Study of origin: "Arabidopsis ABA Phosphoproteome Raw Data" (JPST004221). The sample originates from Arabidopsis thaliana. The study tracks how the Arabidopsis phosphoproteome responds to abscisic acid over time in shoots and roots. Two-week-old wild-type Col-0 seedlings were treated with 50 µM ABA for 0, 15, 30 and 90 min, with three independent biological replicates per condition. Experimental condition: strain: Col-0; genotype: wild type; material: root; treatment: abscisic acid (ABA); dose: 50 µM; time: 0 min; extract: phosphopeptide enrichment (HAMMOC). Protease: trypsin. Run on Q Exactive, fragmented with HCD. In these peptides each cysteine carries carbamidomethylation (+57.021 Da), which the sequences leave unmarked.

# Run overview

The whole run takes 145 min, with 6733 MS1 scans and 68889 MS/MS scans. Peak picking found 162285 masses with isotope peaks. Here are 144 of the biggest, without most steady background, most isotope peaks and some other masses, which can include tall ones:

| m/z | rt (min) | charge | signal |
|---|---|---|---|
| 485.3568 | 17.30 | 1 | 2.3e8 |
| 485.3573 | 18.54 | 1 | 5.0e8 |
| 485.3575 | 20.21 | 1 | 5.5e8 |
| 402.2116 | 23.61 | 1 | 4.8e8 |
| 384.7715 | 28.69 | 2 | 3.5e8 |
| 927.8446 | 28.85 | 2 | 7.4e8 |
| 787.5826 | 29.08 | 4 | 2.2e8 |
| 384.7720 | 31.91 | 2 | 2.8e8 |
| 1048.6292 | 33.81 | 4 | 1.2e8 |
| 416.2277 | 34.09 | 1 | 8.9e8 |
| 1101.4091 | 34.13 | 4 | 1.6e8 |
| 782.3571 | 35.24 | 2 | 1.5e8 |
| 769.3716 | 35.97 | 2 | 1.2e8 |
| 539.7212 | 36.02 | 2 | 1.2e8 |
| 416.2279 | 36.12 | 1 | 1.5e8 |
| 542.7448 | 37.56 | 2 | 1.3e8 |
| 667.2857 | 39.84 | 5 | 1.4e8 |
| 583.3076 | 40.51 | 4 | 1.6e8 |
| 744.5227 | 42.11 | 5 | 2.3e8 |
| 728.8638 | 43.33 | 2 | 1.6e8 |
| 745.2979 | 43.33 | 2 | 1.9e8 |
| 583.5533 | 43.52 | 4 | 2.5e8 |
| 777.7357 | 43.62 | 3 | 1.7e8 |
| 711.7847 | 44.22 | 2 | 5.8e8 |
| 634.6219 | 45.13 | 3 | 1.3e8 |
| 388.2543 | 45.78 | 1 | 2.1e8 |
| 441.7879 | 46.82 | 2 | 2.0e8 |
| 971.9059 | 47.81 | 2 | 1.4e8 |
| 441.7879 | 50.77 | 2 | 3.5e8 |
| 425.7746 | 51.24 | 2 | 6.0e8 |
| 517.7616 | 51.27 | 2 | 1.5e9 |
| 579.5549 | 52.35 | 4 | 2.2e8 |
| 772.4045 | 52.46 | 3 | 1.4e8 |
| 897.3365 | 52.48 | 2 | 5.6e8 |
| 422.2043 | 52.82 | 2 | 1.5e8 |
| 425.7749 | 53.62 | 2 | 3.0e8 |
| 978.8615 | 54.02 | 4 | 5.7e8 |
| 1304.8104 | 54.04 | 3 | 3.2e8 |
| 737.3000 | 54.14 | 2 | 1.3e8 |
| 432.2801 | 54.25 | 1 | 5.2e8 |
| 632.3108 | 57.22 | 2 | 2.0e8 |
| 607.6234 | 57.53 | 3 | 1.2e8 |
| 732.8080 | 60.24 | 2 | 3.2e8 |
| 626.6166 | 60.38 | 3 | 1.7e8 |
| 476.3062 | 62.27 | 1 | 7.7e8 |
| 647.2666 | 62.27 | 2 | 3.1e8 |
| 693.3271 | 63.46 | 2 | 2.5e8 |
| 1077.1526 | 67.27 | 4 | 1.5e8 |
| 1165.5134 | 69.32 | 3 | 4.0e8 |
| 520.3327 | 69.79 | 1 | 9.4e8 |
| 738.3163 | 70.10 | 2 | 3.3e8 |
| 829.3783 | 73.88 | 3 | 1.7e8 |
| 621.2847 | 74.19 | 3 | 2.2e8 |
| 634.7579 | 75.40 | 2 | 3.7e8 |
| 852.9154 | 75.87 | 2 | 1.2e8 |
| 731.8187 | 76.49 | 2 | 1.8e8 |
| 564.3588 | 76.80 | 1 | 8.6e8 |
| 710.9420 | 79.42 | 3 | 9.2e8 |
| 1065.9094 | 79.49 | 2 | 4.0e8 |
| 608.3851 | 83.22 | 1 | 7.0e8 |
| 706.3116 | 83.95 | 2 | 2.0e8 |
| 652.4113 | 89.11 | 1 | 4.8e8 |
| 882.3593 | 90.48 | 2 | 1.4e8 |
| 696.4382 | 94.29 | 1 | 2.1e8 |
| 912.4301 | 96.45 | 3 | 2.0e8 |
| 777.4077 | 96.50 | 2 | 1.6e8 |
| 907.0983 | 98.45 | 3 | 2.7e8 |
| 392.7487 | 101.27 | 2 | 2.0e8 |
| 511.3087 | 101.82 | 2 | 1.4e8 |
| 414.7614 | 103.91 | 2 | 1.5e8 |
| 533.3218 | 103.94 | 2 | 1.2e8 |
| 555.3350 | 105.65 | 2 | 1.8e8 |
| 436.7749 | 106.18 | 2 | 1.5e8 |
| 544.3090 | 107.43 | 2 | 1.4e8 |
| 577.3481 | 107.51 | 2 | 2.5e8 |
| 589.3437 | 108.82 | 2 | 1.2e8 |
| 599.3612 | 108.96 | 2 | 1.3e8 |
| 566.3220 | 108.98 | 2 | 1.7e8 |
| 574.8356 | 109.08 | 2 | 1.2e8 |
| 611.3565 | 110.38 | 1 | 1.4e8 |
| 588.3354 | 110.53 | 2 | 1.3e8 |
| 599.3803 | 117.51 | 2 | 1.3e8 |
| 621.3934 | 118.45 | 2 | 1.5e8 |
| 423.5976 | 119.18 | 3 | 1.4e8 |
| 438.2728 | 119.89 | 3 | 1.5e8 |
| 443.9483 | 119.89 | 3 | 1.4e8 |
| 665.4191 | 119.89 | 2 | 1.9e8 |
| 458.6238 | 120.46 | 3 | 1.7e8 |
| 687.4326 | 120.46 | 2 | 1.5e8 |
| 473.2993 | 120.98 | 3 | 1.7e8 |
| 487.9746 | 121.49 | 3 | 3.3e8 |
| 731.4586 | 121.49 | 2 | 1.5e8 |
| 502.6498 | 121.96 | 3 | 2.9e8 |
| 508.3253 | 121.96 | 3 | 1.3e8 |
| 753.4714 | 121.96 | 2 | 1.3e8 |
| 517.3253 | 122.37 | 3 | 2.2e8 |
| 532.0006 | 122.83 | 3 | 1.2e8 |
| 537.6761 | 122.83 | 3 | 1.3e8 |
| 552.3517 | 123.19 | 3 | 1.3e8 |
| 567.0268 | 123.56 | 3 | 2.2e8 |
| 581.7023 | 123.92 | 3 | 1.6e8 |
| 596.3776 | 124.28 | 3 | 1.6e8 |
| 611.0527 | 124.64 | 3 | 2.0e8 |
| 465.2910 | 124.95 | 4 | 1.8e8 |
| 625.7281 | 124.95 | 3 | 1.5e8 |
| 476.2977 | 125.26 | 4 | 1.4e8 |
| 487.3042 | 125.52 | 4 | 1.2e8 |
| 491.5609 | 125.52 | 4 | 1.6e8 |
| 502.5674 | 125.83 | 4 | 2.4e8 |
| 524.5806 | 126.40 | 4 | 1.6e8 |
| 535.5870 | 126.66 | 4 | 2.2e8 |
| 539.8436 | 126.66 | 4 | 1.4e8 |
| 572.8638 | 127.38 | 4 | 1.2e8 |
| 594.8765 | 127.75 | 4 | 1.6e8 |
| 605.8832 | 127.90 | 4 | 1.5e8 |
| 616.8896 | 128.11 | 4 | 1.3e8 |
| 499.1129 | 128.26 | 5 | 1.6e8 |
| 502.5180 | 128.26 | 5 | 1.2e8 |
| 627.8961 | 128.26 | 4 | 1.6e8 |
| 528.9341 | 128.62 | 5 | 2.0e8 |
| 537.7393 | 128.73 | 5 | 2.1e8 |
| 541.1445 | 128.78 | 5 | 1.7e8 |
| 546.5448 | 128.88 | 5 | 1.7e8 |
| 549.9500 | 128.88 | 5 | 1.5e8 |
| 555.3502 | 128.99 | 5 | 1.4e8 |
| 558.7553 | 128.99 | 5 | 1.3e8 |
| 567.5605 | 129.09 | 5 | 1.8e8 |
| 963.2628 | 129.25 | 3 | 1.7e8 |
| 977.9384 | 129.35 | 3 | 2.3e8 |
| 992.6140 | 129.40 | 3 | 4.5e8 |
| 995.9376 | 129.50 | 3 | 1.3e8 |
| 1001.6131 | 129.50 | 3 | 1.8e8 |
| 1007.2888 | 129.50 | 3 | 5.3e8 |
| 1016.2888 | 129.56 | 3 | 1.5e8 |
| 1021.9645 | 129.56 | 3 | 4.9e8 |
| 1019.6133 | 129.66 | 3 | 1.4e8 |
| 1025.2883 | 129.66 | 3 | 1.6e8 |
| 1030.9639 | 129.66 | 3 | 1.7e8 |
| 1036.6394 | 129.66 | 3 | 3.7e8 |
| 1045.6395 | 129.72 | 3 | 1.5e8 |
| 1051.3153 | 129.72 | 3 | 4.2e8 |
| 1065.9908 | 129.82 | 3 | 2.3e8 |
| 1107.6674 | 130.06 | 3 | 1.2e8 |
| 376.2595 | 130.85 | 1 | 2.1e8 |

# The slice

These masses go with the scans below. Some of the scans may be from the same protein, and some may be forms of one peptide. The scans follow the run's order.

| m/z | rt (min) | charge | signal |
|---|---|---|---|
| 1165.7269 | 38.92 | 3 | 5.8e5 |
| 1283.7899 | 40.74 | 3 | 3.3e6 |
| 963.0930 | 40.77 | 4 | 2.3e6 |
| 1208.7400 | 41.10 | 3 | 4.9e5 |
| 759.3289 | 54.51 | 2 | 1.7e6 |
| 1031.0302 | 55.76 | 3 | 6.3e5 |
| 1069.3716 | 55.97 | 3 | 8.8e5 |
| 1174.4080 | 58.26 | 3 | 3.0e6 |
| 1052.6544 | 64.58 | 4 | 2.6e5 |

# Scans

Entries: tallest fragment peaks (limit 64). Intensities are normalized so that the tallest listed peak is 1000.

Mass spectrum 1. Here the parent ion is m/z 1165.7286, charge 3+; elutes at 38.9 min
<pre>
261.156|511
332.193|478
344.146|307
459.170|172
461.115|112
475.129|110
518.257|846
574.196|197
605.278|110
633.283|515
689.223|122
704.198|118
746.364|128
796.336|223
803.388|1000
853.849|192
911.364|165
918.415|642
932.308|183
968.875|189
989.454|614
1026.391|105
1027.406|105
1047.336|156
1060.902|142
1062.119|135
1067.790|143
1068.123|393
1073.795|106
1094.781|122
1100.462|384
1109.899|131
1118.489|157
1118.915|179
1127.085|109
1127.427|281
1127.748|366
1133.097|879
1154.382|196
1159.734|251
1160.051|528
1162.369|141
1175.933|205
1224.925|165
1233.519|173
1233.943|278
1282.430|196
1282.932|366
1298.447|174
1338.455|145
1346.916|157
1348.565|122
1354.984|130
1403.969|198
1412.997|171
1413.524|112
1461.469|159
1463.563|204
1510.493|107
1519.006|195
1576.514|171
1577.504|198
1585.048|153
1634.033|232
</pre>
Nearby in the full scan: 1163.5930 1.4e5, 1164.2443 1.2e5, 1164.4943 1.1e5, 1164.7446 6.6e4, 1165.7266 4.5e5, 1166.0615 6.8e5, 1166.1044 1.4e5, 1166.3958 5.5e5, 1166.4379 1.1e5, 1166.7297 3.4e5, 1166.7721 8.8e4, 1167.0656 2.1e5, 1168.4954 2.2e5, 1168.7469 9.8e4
Peptide candidates:
1. VEDDDDNEDDDS[Phospho]DDDDKDDDEADGLDGEAGGK (prob. 0.99)
Peaks accounted for:
803.388 → y9+
518.257 → y6+
918.415 → y10+
989.454 → y11+
1160.051 → precursor-NH3+++
633.283 → y7+
261.156 → y3+
332.193 → y4+
1282.932 → y24++ iso1
344.146 → b3+
1159.734 → precursor-H2O+++
1634.033 → y30++
796.336 → y16++
1175.933 → y23-H3PO4++
1463.563 → y15+
1403.969 → y26++
574.196 → b5+
1282.430 → y24++
1519.006 → y28++
853.849 → y17++
968.875 → y19++
932.308 → b8+
1233.519 → y13+
459.170 → b4+
1576.514 → y29++
1224.925 → y23++
911.364 → y18++
1461.469 → y27++
1118.489 → y12+
1047.336 → b9+
1585.048 → y30-H3PO4++
1338.455 → y25-NH3++
1060.902 → y21-H3PO4++
1162.369 → b10+
1109.899 → y21++
1354.984 → y26-H3PO4++
746.364 → y8+
1348.565 → y14+
689.223 → b6+
461.115 → int. DDDD
475.129 → int. EDDD
1510.493 → y28-NH3++
1026.391 → y20++

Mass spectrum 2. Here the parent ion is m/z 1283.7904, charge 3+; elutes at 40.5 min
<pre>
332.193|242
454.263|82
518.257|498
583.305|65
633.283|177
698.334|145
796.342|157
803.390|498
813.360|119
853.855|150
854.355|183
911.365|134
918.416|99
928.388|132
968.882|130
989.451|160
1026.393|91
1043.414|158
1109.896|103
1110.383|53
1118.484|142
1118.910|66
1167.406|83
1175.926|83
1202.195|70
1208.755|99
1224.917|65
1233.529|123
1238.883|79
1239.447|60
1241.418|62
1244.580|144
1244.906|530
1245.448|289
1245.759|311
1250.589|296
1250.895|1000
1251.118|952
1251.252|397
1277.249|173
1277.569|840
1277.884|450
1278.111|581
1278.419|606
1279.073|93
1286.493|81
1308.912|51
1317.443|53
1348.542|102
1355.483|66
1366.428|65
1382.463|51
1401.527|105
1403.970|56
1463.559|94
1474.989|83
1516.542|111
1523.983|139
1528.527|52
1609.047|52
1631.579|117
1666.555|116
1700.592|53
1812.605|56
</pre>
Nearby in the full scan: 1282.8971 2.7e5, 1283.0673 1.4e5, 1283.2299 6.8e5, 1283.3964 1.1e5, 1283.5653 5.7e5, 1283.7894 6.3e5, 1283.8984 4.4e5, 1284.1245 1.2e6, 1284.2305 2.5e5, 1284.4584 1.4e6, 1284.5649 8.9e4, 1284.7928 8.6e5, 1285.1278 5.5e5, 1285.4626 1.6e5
Against scan 1, this peptide measures about 354.19 Da heavier. Shared peaks include that scan's y16++, y17++, y18++, y19++, y20++, y21++, y23++ and y26++. Shifted by that mass: that scan's b3+ to 698.334 (b6+ here), b4+ to 813.360 (b7+ here), b5+ to 928.388 (b8+ here), b6+ to 1043.414 (b9+ here), b8+ to 1286.493 (b11+ here).
Peptide candidates:
1. KPEVEDDDDNEDDDS[Phospho]DDDDKDDDEADGLDGEAGGK (prob. 0.99)
Peaks accounted for:
1251.118 → precursor-H3PO4+++
1278.111 → precursor-NH3+++
803.390 → y9+
518.257 → y6+
332.193 → y4+
854.355 → y17++ iso1
633.283 → y7+
989.451 → y11+
1043.414 → b9+
796.342 → y16++
853.855 → y17++
698.334 → b6+
1118.484 → y12+
1523.983 → b26++
911.365 → y18++
928.388 → b8+
968.882 → y19++
1233.529 → y13+
813.360 → b7+
1631.579 → b14+
1666.555 → b29++
1516.542 → b13+
1401.527 → b12+
1109.896 → y21++
1348.542 → y14+
918.416 → y10+
1463.559 → y15+
1026.393 → y20++
1474.989 → b26-H3PO4++
1167.406 → y22++
1175.926 → y23-H3PO4++
454.263 → b4+
1286.493 → b11+
583.305 → b5+
1224.917 → y23++
1366.428 → b23++
1812.605 → y33++
1403.970 → y26++
1317.443 → b23-H3PO4++
1700.592 → b15-H3PO4+
1609.047 → b28++
1308.912 → b22++

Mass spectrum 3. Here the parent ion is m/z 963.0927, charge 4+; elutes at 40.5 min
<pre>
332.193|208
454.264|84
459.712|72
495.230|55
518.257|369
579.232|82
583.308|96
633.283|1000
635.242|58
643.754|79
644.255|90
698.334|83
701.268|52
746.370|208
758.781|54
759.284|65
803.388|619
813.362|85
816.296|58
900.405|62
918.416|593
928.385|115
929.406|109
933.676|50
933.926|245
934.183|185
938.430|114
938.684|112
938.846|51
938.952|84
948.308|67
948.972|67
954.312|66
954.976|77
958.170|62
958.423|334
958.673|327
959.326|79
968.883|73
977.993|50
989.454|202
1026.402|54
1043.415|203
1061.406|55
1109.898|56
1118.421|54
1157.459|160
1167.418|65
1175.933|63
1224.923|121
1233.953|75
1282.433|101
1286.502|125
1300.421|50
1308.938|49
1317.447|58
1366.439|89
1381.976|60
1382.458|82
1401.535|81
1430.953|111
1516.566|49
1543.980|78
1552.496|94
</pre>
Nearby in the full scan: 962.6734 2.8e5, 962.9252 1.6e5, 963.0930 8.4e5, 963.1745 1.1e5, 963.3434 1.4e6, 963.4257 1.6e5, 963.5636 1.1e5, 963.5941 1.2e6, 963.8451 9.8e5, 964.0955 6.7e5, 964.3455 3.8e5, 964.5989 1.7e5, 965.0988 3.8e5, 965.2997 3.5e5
The same neutral mass as scan 2, at another charge and at about the same time. Recurring here: that scan's y9+, y10+, y11+, y19++, y20++, y21++, y22++ and y23++.
Peptide candidates:
1. KPEVEDDDDNEDDDS[Phospho]DDDDKDDDEADGLDGEAGGK (prob. 0.99)
Peaks accounted for:
633.283 → y7+
803.388 → y9+
918.416 → y10+
518.257 → y6+
332.193 → y4+
746.370 → y8+
1043.415 → b9+
989.454 → y11+
1157.459 → b10+
1286.502 → b11+
1224.923 → y23++
928.385 → b8+
1430.953 → b24++
1282.433 → y24++
583.308 → b5+
1552.496 → b27++
644.255 → b11++ iso1
1366.439 → b23++
813.362 → b7+
454.264 → b4+
698.334 → b6+
579.232 → b10++
1401.535 → b12+
643.754 → b11++
1543.980 → b27-NH3++
968.883 → y19++
459.712 → y10++
948.308 → b16-H2O++
954.312 → b24+++
1167.418 → y22++
759.284 → b13++ iso1
1175.933 → y23-H3PO4++
900.405 → y10-H2O+
1381.976 → b24-H3PO4++
1317.447 → b23-H3PO4++
635.242 → b11-NH3++
816.296 → b14++
1109.898 → y21++
495.230 → y11++
758.781 → b13++
1118.421 → y22-H3PO4++
1026.402 → y20++
701.268 → b12++
977.993 → b25+++
1300.421 → b22-NH3++
1308.938 → b22++
1516.566 → b13+

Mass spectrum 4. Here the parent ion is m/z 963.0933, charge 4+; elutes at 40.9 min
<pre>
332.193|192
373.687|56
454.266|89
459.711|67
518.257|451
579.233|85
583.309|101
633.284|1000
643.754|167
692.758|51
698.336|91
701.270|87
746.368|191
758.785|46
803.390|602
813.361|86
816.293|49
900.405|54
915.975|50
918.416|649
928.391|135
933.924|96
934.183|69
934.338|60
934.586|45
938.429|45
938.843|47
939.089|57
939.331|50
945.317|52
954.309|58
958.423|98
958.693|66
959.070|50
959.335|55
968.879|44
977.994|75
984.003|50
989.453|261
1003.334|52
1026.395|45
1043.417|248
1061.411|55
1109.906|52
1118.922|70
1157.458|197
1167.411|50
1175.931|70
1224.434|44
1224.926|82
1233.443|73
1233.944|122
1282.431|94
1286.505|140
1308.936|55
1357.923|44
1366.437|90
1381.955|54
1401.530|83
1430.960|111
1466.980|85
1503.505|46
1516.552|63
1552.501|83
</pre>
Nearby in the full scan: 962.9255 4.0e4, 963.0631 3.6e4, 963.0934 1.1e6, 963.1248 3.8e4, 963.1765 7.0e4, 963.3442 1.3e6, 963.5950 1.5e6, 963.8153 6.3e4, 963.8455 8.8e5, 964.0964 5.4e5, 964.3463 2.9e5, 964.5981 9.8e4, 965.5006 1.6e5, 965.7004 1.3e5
The same precursor as scan 3 and at about the same time. The peaks in common include scan 3's y10+, y10++, y11+, y19++, y20++, y22++, y23++ and y24++.
Peptide candidates:
1. KPEVEDDDDNEDDDS[Phospho]DDDDKDDDEADGLDGEAGGK (prob. 0.99)
Peaks accounted for:
633.284 → y7+
918.416 → y10+
803.390 → y9+
518.257 → y6+
989.453 → y11+
1043.417 → b9+
1157.458 → b10+
332.193 → y4+
746.368 → y8+
643.754 → b11++
1286.505 → b11+
928.391 → b8+
1233.944 → y24-H3PO4++ iso1
1430.960 → b24++
583.309 → b5+
1282.431 → y24++
698.336 → b6+
1366.437 → b23++
454.266 → b4+
701.270 → b12++
813.361 → b7+
579.233 → b10++
1552.501 → b27++
1401.530 → b12+
1224.926 → y23++
977.994 → b25+++
1233.443 → y24-H3PO4++
1175.931 → y23-H3PO4++
459.711 → y10++
1516.552 → b13+
954.309 → b24+++
373.687 → y8++
900.405 → y10-H2O+
692.758 → b12-NH3++
1167.411 → y22++
816.293 → b14++
1503.505 → b27-H3PO4++
758.785 → b13++
1026.395 → y20++
1357.923 → b23-NH3++
968.879 → y19++

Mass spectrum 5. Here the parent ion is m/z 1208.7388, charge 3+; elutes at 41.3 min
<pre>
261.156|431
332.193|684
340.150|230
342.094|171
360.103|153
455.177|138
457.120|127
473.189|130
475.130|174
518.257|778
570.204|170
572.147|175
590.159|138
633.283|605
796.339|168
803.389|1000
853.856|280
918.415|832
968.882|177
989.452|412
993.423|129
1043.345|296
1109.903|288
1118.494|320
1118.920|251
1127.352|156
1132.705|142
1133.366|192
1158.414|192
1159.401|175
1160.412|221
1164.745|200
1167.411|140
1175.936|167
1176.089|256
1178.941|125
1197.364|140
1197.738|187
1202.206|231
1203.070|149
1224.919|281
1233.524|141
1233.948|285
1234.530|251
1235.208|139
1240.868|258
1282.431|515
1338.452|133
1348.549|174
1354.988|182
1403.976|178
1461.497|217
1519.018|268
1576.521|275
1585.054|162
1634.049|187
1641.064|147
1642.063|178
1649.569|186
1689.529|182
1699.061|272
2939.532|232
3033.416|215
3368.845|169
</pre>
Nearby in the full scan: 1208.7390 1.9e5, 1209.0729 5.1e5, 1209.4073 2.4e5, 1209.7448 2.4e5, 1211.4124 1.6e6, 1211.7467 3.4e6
Against scan 1, this peptide measures about 129.03 Da heavier. Recurring here: that scan's y19++, y21++, y23++, y24++, y26++, y27++, y28++ and y29++.
Peptide candidates:
1. EVEDDDDNEDDDS[Phospho]DDDDKDDDEADGLDGEAGGK (prob. 0.99)
Peaks accounted for:
803.389 → y9+
918.415 → y10+
518.257 → y6+
332.193 → y4+
633.283 → y7+
1282.431 → y24++
261.156 → y3+
989.452 → y11+
1118.494 → y12+
1043.345 → b9-H2O+
1109.903 → y21++
1224.919 → y23++
853.856 → y17++
1576.521 → y29++
1519.018 → y28++
1176.089 → precursor-H3PO4+++
340.150 → b3-H2O+
1461.497 → y27++
1158.414 → y22-H2O++
1649.569 → y31-H3PO4++
1689.529 → y31-H2O++
1354.988 → y26-H3PO4++
1403.976 → y26++
968.882 → y19++
1348.549 → y14+
475.130 → int. EDDD
342.094 → int. EDD-H2O
570.204 → b5-H2O+
796.339 → y16++
1175.936 → y23-H3PO4++
1585.054 → y30-H3PO4++
360.103 → int. EDD
1203.070 → precursor-NH3+++
1132.705 → y31+++
1233.524 → y13+
1167.411 → y22++
455.177 → b4-H2O+
1338.452 → y25-NH3++
473.189 → b4+

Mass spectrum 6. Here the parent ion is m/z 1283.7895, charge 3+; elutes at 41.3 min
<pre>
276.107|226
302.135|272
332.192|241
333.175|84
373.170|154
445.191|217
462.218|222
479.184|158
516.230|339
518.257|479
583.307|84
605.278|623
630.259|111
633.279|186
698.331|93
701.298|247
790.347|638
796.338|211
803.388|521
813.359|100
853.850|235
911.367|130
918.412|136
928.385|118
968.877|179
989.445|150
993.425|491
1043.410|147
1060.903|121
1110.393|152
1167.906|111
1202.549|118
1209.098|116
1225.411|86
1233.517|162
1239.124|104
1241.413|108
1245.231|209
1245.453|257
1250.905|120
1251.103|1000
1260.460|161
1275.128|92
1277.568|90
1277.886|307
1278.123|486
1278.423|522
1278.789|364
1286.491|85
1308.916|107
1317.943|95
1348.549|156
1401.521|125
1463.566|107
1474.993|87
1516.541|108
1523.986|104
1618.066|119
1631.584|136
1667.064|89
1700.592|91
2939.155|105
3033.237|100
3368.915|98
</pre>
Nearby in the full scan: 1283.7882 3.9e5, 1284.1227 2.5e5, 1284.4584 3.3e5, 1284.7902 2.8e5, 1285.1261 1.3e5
Same neutral mass as scan 4, at another charge and at about the same time. Shared peaks include scan 4's b13+, y4+, y6+, y7+, y9+, y10+, y11+ and y19++.
Peptide candidates:
1. KPEVEDDDDNEDDDS[Phospho]DDDDKDDDEADGLDGEAGGK (prob. 0.99)
Peaks accounted for:
803.388 → y9+
1278.123 → precursor-NH3+++
518.257 → y6+
332.192 → y4+
853.850 → y17++
796.338 → y16++
633.279 → y7+
968.877 → y19++
1233.517 → y13+
1348.549 → y14+
989.445 → y11+
1043.410 → b9+
918.412 → y10+
1631.584 → b14+
911.367 → y18++
1401.521 → b12+
1060.903 → y21-H3PO4++
928.385 → b8+
1516.541 → b13+
1308.916 → b22++
1463.566 → y15+
1523.986 → b26++
813.359 → b7+
698.331 → b6+
1700.592 → b15-H3PO4+
1474.993 → b26-H3PO4++
1286.491 → b11+
583.307 → b5+

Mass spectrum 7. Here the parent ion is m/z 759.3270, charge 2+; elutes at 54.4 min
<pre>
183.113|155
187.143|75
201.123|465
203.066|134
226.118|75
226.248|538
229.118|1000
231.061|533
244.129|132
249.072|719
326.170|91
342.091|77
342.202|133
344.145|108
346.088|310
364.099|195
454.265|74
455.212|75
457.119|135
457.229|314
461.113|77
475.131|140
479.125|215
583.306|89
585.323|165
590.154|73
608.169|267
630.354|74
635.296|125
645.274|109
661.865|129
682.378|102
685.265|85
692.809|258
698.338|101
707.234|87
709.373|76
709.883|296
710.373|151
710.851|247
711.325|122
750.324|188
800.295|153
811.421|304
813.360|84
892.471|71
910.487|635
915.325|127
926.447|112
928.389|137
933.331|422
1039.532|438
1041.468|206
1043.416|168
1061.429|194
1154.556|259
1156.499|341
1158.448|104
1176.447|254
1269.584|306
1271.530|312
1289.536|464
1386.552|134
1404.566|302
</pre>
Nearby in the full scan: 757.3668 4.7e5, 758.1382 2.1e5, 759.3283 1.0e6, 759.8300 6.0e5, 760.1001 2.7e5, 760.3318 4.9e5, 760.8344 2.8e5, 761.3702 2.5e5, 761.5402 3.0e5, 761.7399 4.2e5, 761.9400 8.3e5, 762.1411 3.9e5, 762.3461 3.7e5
Peptide candidates:
1. IDLDKPEVEDDDD (prob. 0.99)
Peaks accounted for:
229.118 → b2+
249.072 → y2+
910.487 → b8+
231.061 → y2-H2O+
201.123 → a2+
1289.536 → y11+
1039.532 → b9+
933.331 → y8+
457.229 → b4+
1271.530 → y11-H2O+
346.088 → y3-H2O+
1269.584 → b11+
811.421 → b7+
1404.566 → y12+
608.169 → y5+
1154.556 → b10+
692.809 → b12++
1176.447 → y10+
479.125 → y4+
364.099 → y3+
1061.429 → y9+
750.324 → precursor-H2O++
1043.416 → y9-H2O+
585.323 → b5+
475.131 → int. EDDD
1386.552 → y12-H2O+
342.202 → b3+
244.129 → int. DK
915.325 → y8-H2O+
635.296 → b11++
645.274 → y11++
344.145 → int. DLD
1158.448 → y10-H2O+
682.378 → b6+
326.170 → int. PEV
707.234 → y6+
685.265 → int. PEVEDD
461.113 → y4-H2O+
455.212 → int. PEVE
454.265 → int. LDKP
590.154 → y5-H2O+
892.471 → b8-H2O+

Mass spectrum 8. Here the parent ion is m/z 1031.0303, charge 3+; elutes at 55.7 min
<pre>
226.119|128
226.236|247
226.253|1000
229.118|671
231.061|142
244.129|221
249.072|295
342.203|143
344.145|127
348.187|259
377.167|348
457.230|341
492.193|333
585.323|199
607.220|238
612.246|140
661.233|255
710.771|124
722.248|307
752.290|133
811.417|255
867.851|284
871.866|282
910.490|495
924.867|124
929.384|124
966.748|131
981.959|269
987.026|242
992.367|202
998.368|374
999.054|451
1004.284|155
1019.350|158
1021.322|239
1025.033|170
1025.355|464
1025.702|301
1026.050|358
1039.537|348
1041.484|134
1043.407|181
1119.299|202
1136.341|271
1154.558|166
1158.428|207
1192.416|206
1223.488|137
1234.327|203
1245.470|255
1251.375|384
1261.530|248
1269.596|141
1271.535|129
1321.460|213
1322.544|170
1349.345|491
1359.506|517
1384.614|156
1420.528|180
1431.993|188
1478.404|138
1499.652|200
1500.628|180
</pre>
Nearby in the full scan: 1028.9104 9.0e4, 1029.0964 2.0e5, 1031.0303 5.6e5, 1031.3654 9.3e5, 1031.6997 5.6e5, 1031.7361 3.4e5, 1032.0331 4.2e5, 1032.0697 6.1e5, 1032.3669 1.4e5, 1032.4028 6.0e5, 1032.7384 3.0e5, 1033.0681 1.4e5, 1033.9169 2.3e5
Compared with scan 7, this peptide measures about 1573.43 Da heavier. The peaks in common include that scan's b4+, b5+, b7+, b8+, b9+, b10+, b11+ and y2+. Moved by the same mass, divided by the ion's charge: scan 7's y11++ to 1431.993 (y24++ here).
Peptide candidates:
1. IDLDKPEVEDDDDNEDDDS[Phospho]DDDDKDD (prob. 0.99)
Peaks accounted for:
229.118 → b2+
910.490 → b8+
1349.345 → y11+
1025.355 → precursor-NH3+++
1251.375 → y11-H3PO4+
998.368 → precursor-H3PO4+++
1039.537 → b9+
377.167 → y3+
457.230 → b4+
492.193 → y4+
722.248 → y6+
249.072 → y2+
871.866 → b15++
1136.341 → y10-H3PO4+
811.417 → b7+
1021.322 → y9-H3PO4+
607.220 → y5+
244.129 → int. DK
1234.327 → y10+
1119.299 → y9+
1499.652 → b13+
585.323 → b5+
1431.993 → y24++
1025.033 → precursor-H2O+++
1154.558 → b10+
1384.614 → b12+
1004.284 → y8+
342.203 → b3+
231.061 → y2-H2O+
1269.596 → b11+
1478.404 → y12+
344.145 → int. DLD
929.384 → b16++

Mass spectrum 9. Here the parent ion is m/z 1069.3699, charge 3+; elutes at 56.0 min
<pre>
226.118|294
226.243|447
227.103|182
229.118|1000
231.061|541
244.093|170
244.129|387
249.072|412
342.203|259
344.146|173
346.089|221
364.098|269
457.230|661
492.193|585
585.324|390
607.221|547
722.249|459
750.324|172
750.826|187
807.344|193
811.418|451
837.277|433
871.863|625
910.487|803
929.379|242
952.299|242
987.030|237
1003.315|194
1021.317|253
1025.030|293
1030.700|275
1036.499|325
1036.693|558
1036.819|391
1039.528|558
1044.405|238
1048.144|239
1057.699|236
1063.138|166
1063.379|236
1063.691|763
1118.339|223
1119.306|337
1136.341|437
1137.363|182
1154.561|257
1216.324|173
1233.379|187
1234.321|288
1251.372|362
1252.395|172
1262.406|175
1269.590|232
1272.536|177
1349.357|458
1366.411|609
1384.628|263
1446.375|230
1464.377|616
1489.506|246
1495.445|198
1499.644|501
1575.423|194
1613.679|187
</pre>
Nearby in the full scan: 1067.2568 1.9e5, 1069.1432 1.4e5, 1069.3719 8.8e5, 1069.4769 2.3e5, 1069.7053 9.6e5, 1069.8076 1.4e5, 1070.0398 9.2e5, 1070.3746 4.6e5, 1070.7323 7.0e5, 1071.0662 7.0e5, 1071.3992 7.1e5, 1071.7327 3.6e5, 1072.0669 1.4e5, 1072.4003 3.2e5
Against scan 8, the neutral mass is about 115.02 Da heavier. Shared peaks include scan 8's b9+, b10+, b11+, b12+, b13+, b15++, b16++ and y2+. Shifted by that mass: that scan's y3+ to 492.193 (y4+ here), y4+ to 607.221 (y5+ here), y5+ to 722.249 (y6+ here), y6+ to 837.277 (y7+ here), y8+ to 1119.306 (y9+ here).
Peptide candidates:
1. IDLDKPEVEDDDDNEDDDS[Phospho]DDDDKDDD (prob. 0.99)
Peaks accounted for:
229.118 → b2+
910.487 → b8+
1063.691 → precursor-NH3+++
457.230 → b4+
871.863 → b15++
1464.377 → y12+
1366.411 → y12-H3PO4+
492.193 → y4+
1039.528 → b9+
607.221 → y5+
231.061 → y2-H2O+
1499.644 → b13+
722.249 → y6+
1349.357 → y11+
811.418 → b7+
1136.341 → y10-H3PO4+
837.277 → y7+
249.072 → y2+
585.324 → b5+
244.129 → int. DK
1251.372 → y11-H3PO4+
1119.306 → y9+
1234.321 → y10+
364.098 → y3+
1384.628 → b12+
342.203 → b3+
1154.561 → b10+
1021.317 → y9-H3PO4+
1489.506 → y25++
929.379 → b16++
952.299 → y8+
1044.405 → b18++
1063.379 → precursor-H2O+++
1269.590 → b11+
1446.375 → y12-H2O+
346.089 → y3-H2O+
1495.445 → y13-H3PO4+
1575.423 → y13-H2O+
807.344 → b14++
750.826 → b13++ iso1
1613.679 → b14+
227.103 → int. PE
1262.406 → y22-H3PO4++
1216.324 → y10-H2O+
344.146 → int. DLD
750.324 → b13++
244.093 → int. NE

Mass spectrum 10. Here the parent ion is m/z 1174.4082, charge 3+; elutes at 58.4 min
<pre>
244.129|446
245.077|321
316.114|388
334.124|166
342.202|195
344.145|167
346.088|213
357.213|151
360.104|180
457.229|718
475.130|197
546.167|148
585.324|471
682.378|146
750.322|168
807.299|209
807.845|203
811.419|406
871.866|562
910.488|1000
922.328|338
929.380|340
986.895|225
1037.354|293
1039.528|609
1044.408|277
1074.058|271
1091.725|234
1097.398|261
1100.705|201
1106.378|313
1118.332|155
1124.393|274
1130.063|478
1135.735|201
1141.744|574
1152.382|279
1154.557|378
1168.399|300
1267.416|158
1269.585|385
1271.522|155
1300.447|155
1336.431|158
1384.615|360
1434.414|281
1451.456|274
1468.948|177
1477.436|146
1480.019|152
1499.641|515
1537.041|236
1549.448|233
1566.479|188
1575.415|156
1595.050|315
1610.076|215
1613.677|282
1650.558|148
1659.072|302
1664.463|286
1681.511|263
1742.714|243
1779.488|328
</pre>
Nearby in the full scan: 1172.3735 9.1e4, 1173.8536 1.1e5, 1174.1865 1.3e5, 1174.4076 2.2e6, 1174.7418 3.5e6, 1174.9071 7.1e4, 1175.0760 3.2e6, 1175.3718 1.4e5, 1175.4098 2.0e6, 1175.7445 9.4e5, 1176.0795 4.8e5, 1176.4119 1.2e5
Against scan 9, this peptide measures about 315.11 Da heavier. Shared peaks include that scan's b11+, b12+, b13+, b13++, b14+, b15++, b16++ and b18++. Moved by the same mass: scan 9's y4+ to 807.299 (y7+ here), y5+ to 922.328 (y8+ here), y6+ to 1037.354 (y9+ here), y7+ to 1152.382 (y10+ here), y8+ to 1267.416 (y11+ here).
Peptide candidates:
1. IDLDKPEVEDDDDNEDDDS[Phospho]DDDDKDDDEAD (prob. 0.99)
Peaks accounted for:
910.488 → b8+
457.229 → b4+
1039.528 → b9+
1141.744 → precursor-H3PO4+++
871.866 → b15++
1499.641 → b13+
585.324 → b5+
244.129 → int. DK
811.419 → b7+
316.114 → y3-H2O+
1269.585 → b11+
1154.557 → b10+
1384.615 → b12+
929.380 → b16++
922.328 → y8+
1779.488 → y15+
245.077 → int. ED
1659.072 → b28++
1168.399 → precursor-H2O+++
1037.354 → y9+
1664.463 → y14+
1613.677 → b14+
1434.414 → y12+
1152.382 → y10+
1044.408 → b18++
1451.456 → y13-H3PO4+
1681.511 → y15-H3PO4+
1742.714 → b15+
1537.041 → b26++
986.895 → b17++
1610.076 → b28-H3PO4++
346.088 → int. DDD
807.299 → y7+
475.130 → int. EDDD
342.202 → b3+
1566.479 → y14-H3PO4+
360.104 → int. EDD
1468.948 → y25++
750.322 → b13++
344.145 → int. DLD
334.124 → y3+
1267.416 → y11+
1336.431 → y12-H3PO4+
1300.447 → b22++
357.213 → int. LDK
546.167 → y5-H2O+
1650.558 → b28-NH3++
682.378 → b6+

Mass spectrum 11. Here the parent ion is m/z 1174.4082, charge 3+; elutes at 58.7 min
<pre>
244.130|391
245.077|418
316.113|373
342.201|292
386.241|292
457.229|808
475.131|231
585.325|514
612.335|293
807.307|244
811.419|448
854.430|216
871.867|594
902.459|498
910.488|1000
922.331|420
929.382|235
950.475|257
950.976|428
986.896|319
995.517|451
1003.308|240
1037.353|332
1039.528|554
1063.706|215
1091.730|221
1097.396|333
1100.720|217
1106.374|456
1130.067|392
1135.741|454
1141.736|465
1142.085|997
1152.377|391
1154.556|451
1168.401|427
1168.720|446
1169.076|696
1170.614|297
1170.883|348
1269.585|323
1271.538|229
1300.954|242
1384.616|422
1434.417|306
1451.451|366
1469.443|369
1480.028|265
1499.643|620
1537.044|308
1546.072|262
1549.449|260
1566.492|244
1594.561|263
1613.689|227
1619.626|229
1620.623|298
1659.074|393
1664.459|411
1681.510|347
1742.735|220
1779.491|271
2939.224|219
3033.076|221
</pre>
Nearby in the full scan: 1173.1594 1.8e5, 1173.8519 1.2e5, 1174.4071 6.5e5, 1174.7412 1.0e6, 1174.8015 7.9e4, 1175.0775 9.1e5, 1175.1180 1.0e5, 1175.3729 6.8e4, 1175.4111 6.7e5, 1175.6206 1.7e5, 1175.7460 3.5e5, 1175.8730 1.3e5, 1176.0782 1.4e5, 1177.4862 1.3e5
The same precursor as scan 10 and at about the same time. The peaks in common include scan 10's b28++, y7+, y8+, y9+, y10+, y12+, y14+ and y15+.
Peptide candidates:
1. IDLDKPEVEDDDDNEDDDS[Phospho]DDDDKDDDEAD (prob. 0.99)
Peaks accounted for:
910.488 → b8+
457.229 → b4+
1499.643 → b13+
871.867 → b15++
1039.528 → b9+
585.325 → b5+
1141.736 → precursor-H3PO4+++
1154.556 → b10+
811.419 → b7+
1168.720 → precursor-NH3+++
1168.401 → precursor-H2O+++
1384.616 → b12+
922.331 → y8+
245.077 → int. ED
1664.459 → y14+
1659.074 → b28++
244.130 → int. DK
1152.377 → y10+
316.113 → y3-H2O+
1451.451 → y13-H3PO4+
1681.510 → y15-H3PO4+
1037.353 → y9+
1269.585 → b11+
986.896 → b17++
1537.044 → b26++
1434.417 → y12+
342.201 → b3+
1779.491 → y15+
1594.561 → b27++
1549.449 → y13+
1566.492 → y14-H3PO4+
807.307 → y7+
929.382 → b16++
475.131 → int. EDDD
1613.689 → b14+
1742.735 → b15+

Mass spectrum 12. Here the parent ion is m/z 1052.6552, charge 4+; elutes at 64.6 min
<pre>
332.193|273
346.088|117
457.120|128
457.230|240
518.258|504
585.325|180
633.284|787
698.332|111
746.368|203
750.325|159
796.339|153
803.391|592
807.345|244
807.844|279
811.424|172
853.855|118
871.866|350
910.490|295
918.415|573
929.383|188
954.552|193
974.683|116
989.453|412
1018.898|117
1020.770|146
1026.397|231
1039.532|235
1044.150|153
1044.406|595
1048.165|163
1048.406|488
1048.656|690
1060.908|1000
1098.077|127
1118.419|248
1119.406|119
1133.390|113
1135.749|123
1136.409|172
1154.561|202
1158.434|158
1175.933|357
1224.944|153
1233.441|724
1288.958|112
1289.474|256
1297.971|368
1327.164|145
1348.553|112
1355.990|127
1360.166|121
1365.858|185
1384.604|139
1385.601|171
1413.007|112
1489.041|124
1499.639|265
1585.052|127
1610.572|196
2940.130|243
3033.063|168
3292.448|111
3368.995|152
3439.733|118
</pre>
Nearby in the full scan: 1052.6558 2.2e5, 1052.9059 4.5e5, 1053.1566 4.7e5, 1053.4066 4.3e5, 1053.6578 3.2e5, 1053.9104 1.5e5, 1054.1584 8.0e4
Against scan 7, this peptide measures about 2689.95 Da heavier. The peaks in common include that scan's b4+, b5+, b7+, b8+, b9+ and b10+.
Peptide candidates:
1. IDLDKPEVEDDDDNEDDDS[Dehydrated]DDDDKDDDEADGLDGEAGGK (prob. 0.75)
Peaks accounted for:
1060.908 → y21++
633.284 → y7+
1233.441 → y24++
1048.656 → precursor-NH3++++ iso1
1044.406 → b18++
803.391 → y9+
918.415 → y10+
518.258 → y6+
1048.406 → precursor-NH3++++
989.453 → y11+
1297.971 → y25++
1175.933 → y23++
871.866 → b15++
910.490 → b8+
807.844 → b14++ iso1
332.193 → y4+
1499.639 → b13+
1289.474 → y36+++
1118.419 → y22++
807.345 → b14++
457.230 → b4+
1039.532 → b9+
1026.397 → y20++
746.368 → y8+
1154.561 → b10+
929.383 → b16++
585.325 → b5+
811.424 → b7+
1385.601 → b12+ iso1
1048.165 → precursor-H2O++++
750.325 → b13++
796.339 → y16++
1224.944 → y24-NH3++
1327.164 → y37+++
1384.604 → b12+
1585.052 → y30++
1135.749 → b30+++
853.855 → y17++
346.088 → int. DDD
1348.553 → y14+
1288.958 → y25-H2O++

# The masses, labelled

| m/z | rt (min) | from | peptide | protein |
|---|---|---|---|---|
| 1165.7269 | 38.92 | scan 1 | VEDDDDNEDDDS[Phospho]DDDDKDDDEADGLDGEAGGK | At3g12390 |
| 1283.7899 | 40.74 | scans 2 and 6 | KPEVEDDDDNEDDDS[Phospho]DDDDKDDDEADGLDGEAGGK | At3g12390 |
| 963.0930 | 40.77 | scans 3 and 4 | KPEVEDDDDNEDDDS[Phospho]DDDDKDDDEADGLDGEAGGK | At3g12390 |
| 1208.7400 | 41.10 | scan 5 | EVEDDDDNEDDDS[Phospho]DDDDKDDDEADGLDGEAGGK | At3g12390 |
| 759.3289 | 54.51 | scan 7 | IDLDKPEVEDDDD | At3g12390 (or a close relative) |
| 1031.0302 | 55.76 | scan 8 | IDLDKPEVEDDDDNEDDDS[Phospho]DDDDKDD | At3g12390 |
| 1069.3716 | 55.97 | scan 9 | IDLDKPEVEDDDDNEDDDS[Phospho]DDDDKDDD | At3g12390 |
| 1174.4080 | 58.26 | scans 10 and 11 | IDLDKPEVEDDDDNEDDDS[Phospho]DDDDKDDDEAD | At3g12390 |
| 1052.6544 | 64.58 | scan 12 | IDLDKPEVEDDDDNEDDDS[Dehydrated]DDDDKDDDEADGLDGEAGGK (uncertain) | At3g12390, if the peptide is right |

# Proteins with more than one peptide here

- Scans 1, 2, 3, 4, 5, 6, 7, 8, 9, 10 and 11: 7 peptides of Nascent polypeptide-associated complex subunit alpha-like protein 1 (At3g12390, Q9LHG9). These scans cover residues 18-56 of its 203 residues. 1 of the peptides could also come from a close relative. Scan 12 may belong here too.